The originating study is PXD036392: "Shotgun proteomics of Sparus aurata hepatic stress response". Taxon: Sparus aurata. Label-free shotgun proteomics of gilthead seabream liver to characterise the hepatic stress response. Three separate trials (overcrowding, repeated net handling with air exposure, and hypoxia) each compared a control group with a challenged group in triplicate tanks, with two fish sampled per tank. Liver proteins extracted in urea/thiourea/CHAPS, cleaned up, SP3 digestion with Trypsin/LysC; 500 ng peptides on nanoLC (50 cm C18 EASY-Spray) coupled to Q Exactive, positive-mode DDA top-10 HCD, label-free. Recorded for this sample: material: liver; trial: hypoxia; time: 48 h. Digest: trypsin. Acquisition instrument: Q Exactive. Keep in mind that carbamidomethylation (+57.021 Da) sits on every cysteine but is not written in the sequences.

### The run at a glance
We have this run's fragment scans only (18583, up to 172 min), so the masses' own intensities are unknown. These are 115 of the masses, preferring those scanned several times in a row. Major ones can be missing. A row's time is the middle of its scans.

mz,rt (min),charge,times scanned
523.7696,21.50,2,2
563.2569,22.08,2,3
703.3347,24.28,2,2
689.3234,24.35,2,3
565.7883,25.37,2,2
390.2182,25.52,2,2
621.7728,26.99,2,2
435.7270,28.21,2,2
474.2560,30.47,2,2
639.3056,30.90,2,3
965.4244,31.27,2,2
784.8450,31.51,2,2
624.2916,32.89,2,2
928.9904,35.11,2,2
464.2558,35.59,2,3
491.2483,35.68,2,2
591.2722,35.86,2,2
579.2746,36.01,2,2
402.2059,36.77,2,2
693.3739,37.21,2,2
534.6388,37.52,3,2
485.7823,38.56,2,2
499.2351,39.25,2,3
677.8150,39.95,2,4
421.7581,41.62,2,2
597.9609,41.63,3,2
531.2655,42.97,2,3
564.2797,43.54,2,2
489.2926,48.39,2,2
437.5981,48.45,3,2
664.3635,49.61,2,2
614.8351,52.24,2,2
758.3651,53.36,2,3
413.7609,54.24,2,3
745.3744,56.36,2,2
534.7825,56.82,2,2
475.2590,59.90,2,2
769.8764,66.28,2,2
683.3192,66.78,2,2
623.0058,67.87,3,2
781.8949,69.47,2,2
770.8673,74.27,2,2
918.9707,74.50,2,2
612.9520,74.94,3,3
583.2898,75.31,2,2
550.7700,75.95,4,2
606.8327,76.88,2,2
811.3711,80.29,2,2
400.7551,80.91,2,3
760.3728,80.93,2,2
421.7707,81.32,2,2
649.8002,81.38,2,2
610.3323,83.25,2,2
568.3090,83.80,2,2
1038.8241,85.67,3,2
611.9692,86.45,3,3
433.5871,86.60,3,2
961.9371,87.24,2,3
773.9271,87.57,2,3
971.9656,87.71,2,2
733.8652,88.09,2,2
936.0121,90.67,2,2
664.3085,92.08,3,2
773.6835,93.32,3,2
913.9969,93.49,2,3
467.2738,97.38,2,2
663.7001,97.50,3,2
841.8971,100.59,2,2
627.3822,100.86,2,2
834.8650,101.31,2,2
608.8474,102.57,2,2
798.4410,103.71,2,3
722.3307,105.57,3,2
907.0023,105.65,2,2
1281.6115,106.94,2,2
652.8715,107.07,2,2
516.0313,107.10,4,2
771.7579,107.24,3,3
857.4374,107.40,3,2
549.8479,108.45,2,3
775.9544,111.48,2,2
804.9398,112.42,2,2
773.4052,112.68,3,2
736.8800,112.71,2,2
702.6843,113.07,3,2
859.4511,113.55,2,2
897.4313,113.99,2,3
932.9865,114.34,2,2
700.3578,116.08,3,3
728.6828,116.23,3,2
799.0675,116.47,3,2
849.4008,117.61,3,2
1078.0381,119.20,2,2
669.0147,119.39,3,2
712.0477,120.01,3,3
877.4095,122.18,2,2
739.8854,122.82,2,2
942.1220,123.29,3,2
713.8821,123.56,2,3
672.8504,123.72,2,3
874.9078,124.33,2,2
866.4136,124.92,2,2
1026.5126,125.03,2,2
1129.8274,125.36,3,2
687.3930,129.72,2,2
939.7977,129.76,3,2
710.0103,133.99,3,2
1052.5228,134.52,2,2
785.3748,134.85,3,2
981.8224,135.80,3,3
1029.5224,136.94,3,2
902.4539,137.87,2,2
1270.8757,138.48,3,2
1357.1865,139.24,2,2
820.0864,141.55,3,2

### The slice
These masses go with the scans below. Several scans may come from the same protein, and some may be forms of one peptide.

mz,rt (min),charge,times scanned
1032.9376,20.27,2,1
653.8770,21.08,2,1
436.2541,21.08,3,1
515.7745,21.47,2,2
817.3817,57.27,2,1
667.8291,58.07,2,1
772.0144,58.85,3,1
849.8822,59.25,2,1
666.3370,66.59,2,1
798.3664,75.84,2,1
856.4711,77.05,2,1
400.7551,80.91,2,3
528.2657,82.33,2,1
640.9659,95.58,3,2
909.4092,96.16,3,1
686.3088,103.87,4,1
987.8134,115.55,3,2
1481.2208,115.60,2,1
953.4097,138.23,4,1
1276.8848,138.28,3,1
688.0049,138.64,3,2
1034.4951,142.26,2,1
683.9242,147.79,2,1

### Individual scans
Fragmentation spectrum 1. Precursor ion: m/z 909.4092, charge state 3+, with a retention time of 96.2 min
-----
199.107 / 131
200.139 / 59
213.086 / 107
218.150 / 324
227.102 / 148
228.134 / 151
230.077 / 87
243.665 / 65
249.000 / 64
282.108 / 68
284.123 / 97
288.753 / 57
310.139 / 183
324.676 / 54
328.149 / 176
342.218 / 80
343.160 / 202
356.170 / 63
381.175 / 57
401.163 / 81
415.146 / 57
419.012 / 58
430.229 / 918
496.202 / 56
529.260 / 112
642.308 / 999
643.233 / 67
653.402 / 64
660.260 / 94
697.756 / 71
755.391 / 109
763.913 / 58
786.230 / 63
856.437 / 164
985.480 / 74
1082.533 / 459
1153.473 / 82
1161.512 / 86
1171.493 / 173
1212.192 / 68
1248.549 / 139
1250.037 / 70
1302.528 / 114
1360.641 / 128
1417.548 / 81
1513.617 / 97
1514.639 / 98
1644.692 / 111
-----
Annotation:
199.107	internal PE-CO
200.139	a2
213.086	internal DP
218.150	y2
227.102	internal PE
228.134	b2
230.077	internal ND
284.123	internal PDA
310.139	internal PDP
328.149	internal PET
343.160	b3
401.163	internal PSDT
415.146	internal DPSD
430.229	y4
496.202	internal PDPDA
529.260	internal PSDTK
642.308	y6
643.233	internal PEDWD
755.391	y7
856.437	y8
985.480	y9
1082.533	y10
1250.037	y22^2
1644.692	b14
Best match: INDPSDTKPEDWDMPETIPDPDAK - 90%

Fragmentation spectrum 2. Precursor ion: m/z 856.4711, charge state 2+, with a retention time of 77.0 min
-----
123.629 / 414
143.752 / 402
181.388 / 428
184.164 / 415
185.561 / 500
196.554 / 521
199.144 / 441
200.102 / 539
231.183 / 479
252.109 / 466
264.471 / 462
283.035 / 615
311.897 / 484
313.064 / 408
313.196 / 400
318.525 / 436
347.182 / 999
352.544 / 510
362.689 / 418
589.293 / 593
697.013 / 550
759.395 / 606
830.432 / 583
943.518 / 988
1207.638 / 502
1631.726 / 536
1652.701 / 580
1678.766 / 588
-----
Annotation:
199.144	b2
589.293	y5
759.395	y7
830.432	y8
943.518	y9
Best match: VVAQSGNIIAGIANEQK - 90%

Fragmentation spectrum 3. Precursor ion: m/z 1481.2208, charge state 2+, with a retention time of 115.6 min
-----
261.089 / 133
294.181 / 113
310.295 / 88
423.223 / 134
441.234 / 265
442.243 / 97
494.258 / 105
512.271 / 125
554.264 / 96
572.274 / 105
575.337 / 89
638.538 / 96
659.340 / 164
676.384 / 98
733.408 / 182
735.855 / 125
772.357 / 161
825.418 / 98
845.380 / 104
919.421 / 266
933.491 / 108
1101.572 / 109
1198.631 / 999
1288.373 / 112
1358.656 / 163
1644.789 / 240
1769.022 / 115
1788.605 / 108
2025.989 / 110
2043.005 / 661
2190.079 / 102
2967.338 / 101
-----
Annotation:
261.089	b2
441.234	internal EPTI
512.271	internal PTIEA
554.264	b5-H2O
572.274	b5
575.337	y5
659.340	internal PTIEAF
676.384	y6
733.408	y7
772.357	b7
919.421	b8
933.491	y9
1101.572	y11
1198.631	y12
1358.656	y13
1644.789	y16
2025.989	y20-NH3
2043.005	y20
2190.079	y21
Best match: MEPTIEAFPTTVSAQCPPAAEGTSLVEK - 90%

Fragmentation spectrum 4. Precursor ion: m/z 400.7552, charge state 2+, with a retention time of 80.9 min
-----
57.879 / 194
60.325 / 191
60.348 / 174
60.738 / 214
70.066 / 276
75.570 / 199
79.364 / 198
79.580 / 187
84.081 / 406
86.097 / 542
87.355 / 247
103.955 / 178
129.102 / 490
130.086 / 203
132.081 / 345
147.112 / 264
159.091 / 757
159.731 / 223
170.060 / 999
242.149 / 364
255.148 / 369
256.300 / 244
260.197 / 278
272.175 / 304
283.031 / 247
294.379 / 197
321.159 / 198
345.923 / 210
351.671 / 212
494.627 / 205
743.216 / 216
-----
Annotation: -
Best match: no confident match

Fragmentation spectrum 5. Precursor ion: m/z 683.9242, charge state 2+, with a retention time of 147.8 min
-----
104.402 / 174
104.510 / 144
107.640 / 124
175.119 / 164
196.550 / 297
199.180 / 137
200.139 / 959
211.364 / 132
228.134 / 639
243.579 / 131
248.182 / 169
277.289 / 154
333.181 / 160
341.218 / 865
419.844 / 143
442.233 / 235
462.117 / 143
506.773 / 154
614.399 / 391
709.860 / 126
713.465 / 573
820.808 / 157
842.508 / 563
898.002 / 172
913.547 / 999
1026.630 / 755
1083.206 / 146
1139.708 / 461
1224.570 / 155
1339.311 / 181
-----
Annotation:
175.119	y1
200.139	a2
228.134	b2
341.218	b3
614.399	y5
713.465	y6
842.508	y7
913.547	y8
1026.630	y9
1139.708	y10
Best match: NLLLAEVLNVIR - 99%

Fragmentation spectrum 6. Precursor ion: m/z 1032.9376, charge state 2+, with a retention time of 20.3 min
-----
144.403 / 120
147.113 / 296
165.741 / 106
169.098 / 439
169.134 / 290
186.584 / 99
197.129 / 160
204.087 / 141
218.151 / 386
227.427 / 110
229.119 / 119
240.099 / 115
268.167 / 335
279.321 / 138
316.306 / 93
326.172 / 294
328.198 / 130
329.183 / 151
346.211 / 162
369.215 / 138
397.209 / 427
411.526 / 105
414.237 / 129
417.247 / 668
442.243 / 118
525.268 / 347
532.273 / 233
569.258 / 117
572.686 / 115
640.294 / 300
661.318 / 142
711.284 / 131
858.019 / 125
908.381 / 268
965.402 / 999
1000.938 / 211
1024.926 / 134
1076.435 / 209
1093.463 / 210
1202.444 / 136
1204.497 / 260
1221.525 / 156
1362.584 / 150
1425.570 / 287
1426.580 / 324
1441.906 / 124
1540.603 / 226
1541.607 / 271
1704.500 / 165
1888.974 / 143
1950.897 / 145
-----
Annotation:
147.113	y1
169.098	b2
169.134	internal PV-CO
197.129	internal PV
218.151	y2
229.119	internal VE
268.167	b3
326.172	internal PVE
328.198	y3-H2O
329.183	y3-NH3
346.211	y3
369.215	a4
397.209	b4
417.247	y4
525.268	b5
532.273	y5
569.258	internal PVEQD
640.294	b6
661.318	y6
908.381	y8
965.402	y9
1000.938	precursor-CH4SO^2
1076.435	y10-NH3
1093.463	y10
1204.497	y11-NH3
1221.525	y11
1425.570	y13
1426.580	y13+i
1540.603	y14
1541.607	y14+i
Best match: APVEQDGM(+15.99)QQGSCEDAQAK - 99%

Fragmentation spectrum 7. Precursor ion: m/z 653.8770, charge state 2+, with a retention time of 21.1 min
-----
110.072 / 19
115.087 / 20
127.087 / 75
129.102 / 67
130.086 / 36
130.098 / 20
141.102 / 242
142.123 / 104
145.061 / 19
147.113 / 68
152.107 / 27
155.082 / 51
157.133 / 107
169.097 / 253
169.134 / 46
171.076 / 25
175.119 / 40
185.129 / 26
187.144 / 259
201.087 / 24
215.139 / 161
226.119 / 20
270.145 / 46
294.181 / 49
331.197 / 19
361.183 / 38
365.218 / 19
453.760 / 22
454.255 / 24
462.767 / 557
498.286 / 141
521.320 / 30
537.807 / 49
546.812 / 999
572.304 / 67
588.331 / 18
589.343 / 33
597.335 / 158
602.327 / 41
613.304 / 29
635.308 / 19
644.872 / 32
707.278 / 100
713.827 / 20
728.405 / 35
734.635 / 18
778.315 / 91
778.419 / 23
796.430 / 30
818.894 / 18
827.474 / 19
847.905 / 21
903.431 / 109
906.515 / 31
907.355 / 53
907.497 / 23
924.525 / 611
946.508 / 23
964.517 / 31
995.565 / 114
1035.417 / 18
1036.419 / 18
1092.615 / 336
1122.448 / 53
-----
Annotation:
127.087	internal GP-CO
129.102	y1-H2O
130.086	y1-NH3
141.102	internal PA-CO
145.061	internal SG
147.113	y1
155.082	internal GP
169.097	internal PA
187.144	a2
215.139	b2
270.145	internal TPA
294.181	b3-H2O
331.197	y3
365.218	b4-H2O
453.760	y9-H2O^2
454.255	y9-NH3^2
462.767	y9^2
498.286	y10^2
521.320	internal PAPVR
537.807	y11-H2O^2
546.812	y11^2
572.304	y6
588.331	y12-H2O^2
597.335	y12^2
644.872	precursor-H2O^2
728.405	y7
827.474	y8
906.515	y9-H2O
907.497	y9-NH3
924.525	y9
995.565	y10
1092.615	y11
Best match: ITPAPVRPSGPSK - 99%

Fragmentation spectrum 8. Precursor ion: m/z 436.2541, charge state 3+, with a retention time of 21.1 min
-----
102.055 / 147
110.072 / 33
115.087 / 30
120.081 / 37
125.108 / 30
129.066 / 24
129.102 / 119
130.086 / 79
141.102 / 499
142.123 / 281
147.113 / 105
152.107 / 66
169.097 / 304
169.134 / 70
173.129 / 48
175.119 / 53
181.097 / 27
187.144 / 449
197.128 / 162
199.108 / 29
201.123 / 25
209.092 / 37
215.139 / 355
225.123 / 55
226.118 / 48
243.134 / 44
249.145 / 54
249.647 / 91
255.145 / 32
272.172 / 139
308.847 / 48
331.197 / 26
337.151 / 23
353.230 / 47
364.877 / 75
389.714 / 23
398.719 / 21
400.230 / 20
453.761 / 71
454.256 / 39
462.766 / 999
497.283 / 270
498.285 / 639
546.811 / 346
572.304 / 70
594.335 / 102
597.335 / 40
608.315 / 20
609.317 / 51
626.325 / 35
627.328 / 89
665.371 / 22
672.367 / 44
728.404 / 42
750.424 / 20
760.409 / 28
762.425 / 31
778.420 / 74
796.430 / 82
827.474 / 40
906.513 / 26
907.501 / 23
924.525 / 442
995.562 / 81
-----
The same neutral mass as scan 7, at another charge and at about the same time. The peaks in common include that scan's y7, y8, y9, y9^2, y10, y10^2, y11^2 and y12^2.
Annotation:
129.102	y1-H2O
130.086	y1-NH3
141.102	internal PA-CO
147.113	y1
169.097	internal PA
181.097	internal TP-H2O
187.144	a2
197.128	b2-H2O
199.108	internal TP
215.139	b2
331.197	y3
353.230	internal PVR
364.877	y11^3
453.761	y9-H2O^2
454.256	y9-NH3^2
462.766	y9^2
498.285	y10^2
546.811	y11^2
572.304	y6
594.335	internal PVRPSG
597.335	y12^2
728.404	y7
827.474	y8
906.513	y9-H2O
907.501	y9-NH3
924.525	y9
995.562	y10
Best match: ITPAPVRPSGPSK - 99%

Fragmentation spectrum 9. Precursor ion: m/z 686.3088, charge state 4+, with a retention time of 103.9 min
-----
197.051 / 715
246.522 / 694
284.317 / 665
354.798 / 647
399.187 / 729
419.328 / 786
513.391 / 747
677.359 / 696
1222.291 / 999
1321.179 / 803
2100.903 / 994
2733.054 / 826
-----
Annotation:
2100.903	b18
Best match: INDPSDTKPEDWDM(+15.99)PETIPDPDAK - 60% or anything else - 40%

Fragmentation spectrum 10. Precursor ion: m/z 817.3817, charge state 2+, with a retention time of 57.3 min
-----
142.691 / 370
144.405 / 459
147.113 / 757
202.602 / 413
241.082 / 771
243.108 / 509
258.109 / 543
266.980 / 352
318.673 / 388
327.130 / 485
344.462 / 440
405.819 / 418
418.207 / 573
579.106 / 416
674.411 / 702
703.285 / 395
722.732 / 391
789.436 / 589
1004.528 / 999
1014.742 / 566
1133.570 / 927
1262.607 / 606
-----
Annotation:
147.113	y1
243.108	b3
258.109	internal QE
674.411	y6
789.436	y7
1004.528	y9
1133.570	y10
1262.607	y11
Best match: GGQEEESQDATELLK - 99%

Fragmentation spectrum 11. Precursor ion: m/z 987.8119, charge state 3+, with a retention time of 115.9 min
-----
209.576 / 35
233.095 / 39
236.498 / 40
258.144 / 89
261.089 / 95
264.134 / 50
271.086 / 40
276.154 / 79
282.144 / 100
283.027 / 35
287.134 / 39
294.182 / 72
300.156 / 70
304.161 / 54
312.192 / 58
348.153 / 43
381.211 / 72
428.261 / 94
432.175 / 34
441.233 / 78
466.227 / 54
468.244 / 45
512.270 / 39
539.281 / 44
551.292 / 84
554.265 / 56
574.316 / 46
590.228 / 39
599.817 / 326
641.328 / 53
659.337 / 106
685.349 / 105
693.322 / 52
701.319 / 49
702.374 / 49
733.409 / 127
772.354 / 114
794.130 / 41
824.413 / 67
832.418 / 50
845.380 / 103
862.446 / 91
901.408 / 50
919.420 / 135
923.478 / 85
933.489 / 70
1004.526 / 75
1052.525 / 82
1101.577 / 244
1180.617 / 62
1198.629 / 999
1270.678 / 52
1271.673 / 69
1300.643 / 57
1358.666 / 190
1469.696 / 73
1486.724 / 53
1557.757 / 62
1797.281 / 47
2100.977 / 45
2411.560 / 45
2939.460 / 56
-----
Same neutral mass as scan 3, at another charge and at about the same time. The peaks in common include scan 3's b2, b7, b8, y7, y9, y11, y12 and y13.
Annotation:
233.095	a2
258.144	y2-H2O
261.089	b2
276.154	y2
282.144	internal PTT-H2O
287.134	internal SAQ
294.182	internal PTI-H2O
300.156	internal PTT
312.192	internal PTI
348.153	internal EAF
441.233	internal EPTI
466.227	internal PPAAE
512.270	internal PTIEA
551.292	y11^2
554.265	b5-H2O
599.817	y12^2
659.337	internal PTIEAF
701.319	b6
733.409	y7
772.354	b7
862.446	y8
901.408	b8-H2O
919.420	b8
933.489	y9
1004.526	y10
1101.577	y11
1180.617	y12-H2O
1198.629	y12
1358.666	y13
1469.696	y14-NH3
1486.724	y14
1557.757	y15
Best match: MEPTIEAFPTTVSAQCPPAAEGTSLVEK - 99%

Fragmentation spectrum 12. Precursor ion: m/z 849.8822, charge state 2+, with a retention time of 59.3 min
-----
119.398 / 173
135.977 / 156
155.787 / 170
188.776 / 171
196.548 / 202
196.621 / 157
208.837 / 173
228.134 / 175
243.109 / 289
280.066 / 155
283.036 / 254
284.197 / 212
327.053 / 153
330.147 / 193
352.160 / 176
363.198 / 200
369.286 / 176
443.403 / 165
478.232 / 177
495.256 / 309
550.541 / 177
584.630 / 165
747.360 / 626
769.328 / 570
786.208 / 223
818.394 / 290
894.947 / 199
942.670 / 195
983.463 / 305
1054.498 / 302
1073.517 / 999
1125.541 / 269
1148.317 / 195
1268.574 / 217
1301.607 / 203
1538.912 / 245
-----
Annotation:
243.109	b3
478.232	y4-NH3
495.256	y4
769.328	y6
983.463	y8
1054.498	y9
1125.541	y10
Best match: GQGMAEAATICNSNFK - 90%

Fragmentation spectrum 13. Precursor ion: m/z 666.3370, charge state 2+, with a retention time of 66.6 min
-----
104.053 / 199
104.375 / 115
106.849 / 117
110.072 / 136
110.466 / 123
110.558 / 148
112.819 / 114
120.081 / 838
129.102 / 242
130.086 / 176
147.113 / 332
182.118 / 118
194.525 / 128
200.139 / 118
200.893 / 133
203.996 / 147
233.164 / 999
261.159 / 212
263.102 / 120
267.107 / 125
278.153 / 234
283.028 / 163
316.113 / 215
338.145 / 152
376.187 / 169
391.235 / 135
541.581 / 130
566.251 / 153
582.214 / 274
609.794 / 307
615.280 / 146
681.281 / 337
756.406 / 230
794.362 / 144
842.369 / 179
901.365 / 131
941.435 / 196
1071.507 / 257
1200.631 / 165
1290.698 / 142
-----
Annotation:
104.053	imm(M)
110.072	imm(H)
120.081	imm(F)
129.102	y1-H2O
130.086	y1-NH3
147.113	y1
233.164	a2
261.159	b2
263.102	internal FD
267.107	internal HE
278.153	y2
316.113	internal DEA
338.145	internal EAH
376.187	b3
391.235	y3
609.794	y10^2
756.406	y6
842.369	b7
941.435	b8
1071.507	y9
Best match: LFDEAHEVIMK - 99%

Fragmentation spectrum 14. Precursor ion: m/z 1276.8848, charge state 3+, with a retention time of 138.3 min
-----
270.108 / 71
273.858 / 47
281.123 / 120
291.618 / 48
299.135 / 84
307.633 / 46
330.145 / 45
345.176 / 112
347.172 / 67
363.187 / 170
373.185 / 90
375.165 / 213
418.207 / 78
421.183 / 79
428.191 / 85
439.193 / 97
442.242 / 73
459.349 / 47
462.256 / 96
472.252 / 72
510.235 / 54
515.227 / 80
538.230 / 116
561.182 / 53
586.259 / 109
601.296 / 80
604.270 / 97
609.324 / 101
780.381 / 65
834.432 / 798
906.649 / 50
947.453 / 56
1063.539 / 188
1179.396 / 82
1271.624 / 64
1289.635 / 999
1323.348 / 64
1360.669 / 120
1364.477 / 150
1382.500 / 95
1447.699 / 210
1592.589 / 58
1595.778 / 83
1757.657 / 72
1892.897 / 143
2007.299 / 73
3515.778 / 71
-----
Annotation:
270.108	b3
299.135	internal AP(+15.99)N
345.176	y3-H2O
363.187	y3
373.185	internal PQF
375.165	internal YPN
462.256	y4
472.252	internal PQFV
538.230	internal NYYP
561.182	b5
601.296	internal PQFVE
604.270	internal PNSFSA
609.324	y5
834.432	y7
1063.539	y9
1179.396	b10-NH3
1271.624	y11-H2O
1289.635	y11
1360.669	y12
1364.477	b13-NH3
1447.699	y13
1892.897	y17
Best match: DGPMCMFDNQGGAP(+15.99)NYYPNSFSAPETQPQFVESK as its M+2 isotope - 70% or DGPMCM(+15.99)FDNQGGAPNYYPNSFSAPETQPQFVESK as its M+2 isotope - 15% or DGPMCMFDNQGGAPNYYP(+15.99)NSFSAPETQPQFVESK as its M+2 isotope - 5% or anything else - 10%

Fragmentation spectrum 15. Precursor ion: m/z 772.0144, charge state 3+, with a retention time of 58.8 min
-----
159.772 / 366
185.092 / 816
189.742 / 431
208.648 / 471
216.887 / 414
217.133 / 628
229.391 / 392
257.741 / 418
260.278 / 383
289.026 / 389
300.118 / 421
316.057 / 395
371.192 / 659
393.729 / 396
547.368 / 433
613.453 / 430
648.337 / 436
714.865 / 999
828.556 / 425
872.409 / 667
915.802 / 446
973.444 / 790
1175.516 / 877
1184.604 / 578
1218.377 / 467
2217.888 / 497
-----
Annotation:
185.092	b2
973.444	y15^2
Best match: SPPSFNDDTYSFYYPTEKR - 60% or PSVSPDAPSDSVSDTPFHCPSK - 15% or anything else - 25%

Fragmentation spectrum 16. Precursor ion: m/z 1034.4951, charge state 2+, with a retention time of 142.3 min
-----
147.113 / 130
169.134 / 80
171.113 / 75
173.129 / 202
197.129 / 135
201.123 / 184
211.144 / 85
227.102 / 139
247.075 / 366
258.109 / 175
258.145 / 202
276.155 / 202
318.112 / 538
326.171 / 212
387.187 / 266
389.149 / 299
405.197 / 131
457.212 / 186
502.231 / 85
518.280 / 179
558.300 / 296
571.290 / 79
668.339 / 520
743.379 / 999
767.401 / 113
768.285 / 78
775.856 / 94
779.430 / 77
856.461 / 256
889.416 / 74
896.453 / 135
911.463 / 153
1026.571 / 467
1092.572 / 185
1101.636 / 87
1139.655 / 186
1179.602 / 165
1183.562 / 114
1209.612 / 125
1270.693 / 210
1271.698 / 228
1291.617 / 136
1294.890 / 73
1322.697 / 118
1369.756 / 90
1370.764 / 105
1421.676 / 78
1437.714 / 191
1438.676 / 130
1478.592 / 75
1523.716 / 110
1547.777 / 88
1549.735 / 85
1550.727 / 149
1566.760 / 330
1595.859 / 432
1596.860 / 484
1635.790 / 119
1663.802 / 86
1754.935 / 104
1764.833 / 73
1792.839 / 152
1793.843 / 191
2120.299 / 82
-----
Annotation: -
Best match: none found

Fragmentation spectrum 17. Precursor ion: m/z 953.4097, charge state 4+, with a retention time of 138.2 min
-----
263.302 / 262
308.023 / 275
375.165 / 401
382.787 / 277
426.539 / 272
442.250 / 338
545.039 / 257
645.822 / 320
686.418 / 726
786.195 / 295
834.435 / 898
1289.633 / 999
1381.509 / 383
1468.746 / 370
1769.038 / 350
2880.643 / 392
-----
Annotation:
375.165	internal PNY
834.435	y7
1289.633	y11
1381.509	b13
Best match: DGPMCMFDNQGGAPNYYPNSFSAPETQPQFVESK - 60% or anything else - 40%

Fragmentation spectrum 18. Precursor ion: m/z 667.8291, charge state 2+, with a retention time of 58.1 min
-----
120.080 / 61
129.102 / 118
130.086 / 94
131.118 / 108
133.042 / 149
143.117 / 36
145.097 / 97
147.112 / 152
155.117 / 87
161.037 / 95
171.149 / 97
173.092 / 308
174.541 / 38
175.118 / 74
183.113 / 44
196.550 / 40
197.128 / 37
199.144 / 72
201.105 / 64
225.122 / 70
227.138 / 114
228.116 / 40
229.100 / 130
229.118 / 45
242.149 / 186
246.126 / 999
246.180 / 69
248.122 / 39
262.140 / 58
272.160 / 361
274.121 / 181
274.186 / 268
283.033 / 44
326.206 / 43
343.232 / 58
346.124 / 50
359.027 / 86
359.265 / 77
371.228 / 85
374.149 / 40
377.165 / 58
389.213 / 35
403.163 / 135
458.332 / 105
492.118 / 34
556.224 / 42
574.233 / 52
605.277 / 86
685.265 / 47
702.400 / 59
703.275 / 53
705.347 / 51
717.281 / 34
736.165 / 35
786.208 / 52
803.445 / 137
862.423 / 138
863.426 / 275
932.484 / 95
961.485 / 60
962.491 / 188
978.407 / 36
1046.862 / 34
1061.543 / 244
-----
Annotation:
129.102	y1-H2O
130.086	y1-NH3
133.042	a1
147.112	y1
246.126	a2
246.180	y2
274.121	b2
346.124	internal TED
359.265	y3
403.163	b3
458.332	y4
702.400	y6
803.445	y7
932.484	y8
Best match: CLEETEDVIVK - 99%
Likely co-fragmented peptide: TAVVVGTVTDDVR (2+), giving b2 173.092, y1 175.118, b3 272.160, y2 274.186, b4 371.228, y3 389.213, y8 862.423, y9 961.485

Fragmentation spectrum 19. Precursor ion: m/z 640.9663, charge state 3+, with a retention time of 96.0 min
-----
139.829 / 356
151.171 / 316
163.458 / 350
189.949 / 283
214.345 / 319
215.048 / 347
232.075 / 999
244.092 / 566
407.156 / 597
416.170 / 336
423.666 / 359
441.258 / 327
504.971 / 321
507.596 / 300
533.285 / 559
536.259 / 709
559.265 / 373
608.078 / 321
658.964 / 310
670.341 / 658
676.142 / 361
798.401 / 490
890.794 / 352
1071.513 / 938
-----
Annotation:
232.075	b2
244.092	internal NE
407.156	internal NEY
533.285	y4
536.259	y8^2
670.341	y5
798.401	y6
1071.513	y8
Best match: ACVNEYLSWQHMNLR - 90%

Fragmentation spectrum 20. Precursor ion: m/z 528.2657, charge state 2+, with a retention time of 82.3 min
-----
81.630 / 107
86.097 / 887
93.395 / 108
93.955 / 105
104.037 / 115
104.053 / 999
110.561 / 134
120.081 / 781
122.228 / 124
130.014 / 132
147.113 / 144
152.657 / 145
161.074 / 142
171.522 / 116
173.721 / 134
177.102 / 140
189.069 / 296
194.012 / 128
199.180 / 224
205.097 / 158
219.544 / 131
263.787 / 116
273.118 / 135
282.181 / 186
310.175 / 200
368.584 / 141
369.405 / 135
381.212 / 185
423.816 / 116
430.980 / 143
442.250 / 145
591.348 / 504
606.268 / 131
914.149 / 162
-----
Annotation:
86.097	imm(L/I)
104.053	imm(M)
120.081	imm(F)
147.113	y1
161.074	a2
177.102	internal GF-CO
189.069	b2
205.097	internal GF
282.181	internal PLA
310.175	y2
381.212	y3
591.348	y5
Best match: MGFEPLAYK - 99%

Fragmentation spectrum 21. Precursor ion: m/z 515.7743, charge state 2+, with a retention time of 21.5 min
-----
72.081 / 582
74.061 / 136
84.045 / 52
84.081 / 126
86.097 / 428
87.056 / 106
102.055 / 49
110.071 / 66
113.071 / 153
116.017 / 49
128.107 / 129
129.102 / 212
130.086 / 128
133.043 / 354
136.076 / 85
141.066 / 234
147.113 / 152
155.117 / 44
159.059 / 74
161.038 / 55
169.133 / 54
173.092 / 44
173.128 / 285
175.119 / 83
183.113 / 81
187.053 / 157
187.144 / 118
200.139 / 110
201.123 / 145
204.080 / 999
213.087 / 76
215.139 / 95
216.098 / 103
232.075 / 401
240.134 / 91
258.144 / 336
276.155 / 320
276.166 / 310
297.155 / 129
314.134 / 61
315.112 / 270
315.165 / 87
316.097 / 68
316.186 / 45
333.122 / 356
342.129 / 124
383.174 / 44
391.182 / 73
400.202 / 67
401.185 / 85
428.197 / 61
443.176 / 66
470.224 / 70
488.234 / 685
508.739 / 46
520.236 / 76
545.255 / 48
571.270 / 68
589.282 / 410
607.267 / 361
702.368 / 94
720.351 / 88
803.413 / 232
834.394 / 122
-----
Annotation: -
Best match: unknown

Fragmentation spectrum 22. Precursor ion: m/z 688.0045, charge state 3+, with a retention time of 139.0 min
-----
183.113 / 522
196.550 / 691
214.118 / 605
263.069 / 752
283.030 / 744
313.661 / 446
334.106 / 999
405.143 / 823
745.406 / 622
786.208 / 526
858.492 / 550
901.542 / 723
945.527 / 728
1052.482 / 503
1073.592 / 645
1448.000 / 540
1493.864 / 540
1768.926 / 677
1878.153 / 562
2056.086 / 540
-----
Annotation:
263.069	b2
334.106	b3
405.143	b4
745.406	y6
858.492	y7
945.527	y8
1073.592	y9
Best match: M(+15.99)DAAIEDLNQSLNLLEEK - 90%

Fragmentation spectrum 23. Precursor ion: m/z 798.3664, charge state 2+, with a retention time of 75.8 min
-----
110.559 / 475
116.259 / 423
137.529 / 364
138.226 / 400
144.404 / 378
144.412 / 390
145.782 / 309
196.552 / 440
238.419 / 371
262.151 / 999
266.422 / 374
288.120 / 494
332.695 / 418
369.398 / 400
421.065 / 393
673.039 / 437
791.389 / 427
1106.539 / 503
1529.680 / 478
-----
Annotation:
262.151	y2
288.120	b3
791.389	y7
1106.539	y10
Best match: TGEAMDLSEATLDSR - 90%

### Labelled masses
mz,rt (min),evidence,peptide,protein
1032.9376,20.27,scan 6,APVEQDGM(+15.99)QQGSCEDAQAK,Fetuin B (A0A671VS13)
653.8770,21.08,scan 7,ITPAPVRPSGPSK,ARCN1
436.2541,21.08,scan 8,ITPAPVRPSGPSK,ARCN1
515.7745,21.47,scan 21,no label,-
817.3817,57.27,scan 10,GGQEEESQDATELLK,ABCF1
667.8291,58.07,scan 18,CLEETEDVIVK,ABAT
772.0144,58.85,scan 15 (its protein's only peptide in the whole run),SPPSFNDDTYSFYYPTEKR (uncertain),"ADCYAP1, if the peptide is right (rests on one peptide)"
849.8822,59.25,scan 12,GQGMAEAATICNSNFK,FAH
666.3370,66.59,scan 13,LFDEAHEVIMK,gstt1a
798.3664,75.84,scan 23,TGEAMDLSEATLDSR,cnpy2
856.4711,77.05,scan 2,VVAQSGNIIAGIANEQK,GMPS
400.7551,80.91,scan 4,no label,-
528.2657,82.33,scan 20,MGFEPLAYK,hpda
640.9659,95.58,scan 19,ACVNEYLSWQHMNLR,gstt1a
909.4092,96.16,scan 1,INDPSDTKPEDWDMPETIPDPDAK,Calreticulin (A0A671Y4D4)
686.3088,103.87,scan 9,INDPSDTKPEDWDM(+15.99)PETIPDPDAK (uncertain),"Calreticulin (A0A671Y4D4), if the peptide is right"
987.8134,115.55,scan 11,MEPTIEAFPTTVSAQCPPAAEGTSLVEK,Fetuin B (A0A671VS13)
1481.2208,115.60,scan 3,MEPTIEAFPTTVSAQCPPAAEGTSLVEK,Fetuin B (A0A671VS13)
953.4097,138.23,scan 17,DGPMCMFDNQGGAPNYYPNSFSAPETQPQFVESK (uncertain),"CAT, if the peptide is right"
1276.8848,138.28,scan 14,DGPMCMFDNQGGAP(+15.99)NYYPNSFSAPETQPQFVESK as its M+2 isotope (site uncertain),CAT
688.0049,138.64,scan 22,M(+15.99)DAAIEDLNQSLNLLEEK,gstt1a
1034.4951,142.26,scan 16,no label,-
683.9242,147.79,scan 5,NLLLAEVLNVIR,ABAT

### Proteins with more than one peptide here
- Scans 3, 6 and 11: 2 peptides of Fetuin B (LOC115591718, A0A671VS13). These scans cover residues 104-122 and 553-580 of its 592 residues.
- Scans 5 and 18: 2 peptides of 4-aminobutyrate aminotransferase, mitochondrial (ABAT, A0A671UYV3). These scans cover residues 269-279 and 389-400 of its 512 residues.
- Scans 13, 19 and 22: 3 peptides of glutathione transferase (gstt1a, A0A671X715). These scans cover residues 133-147, 173-190 and 246-256 of its 282 residues.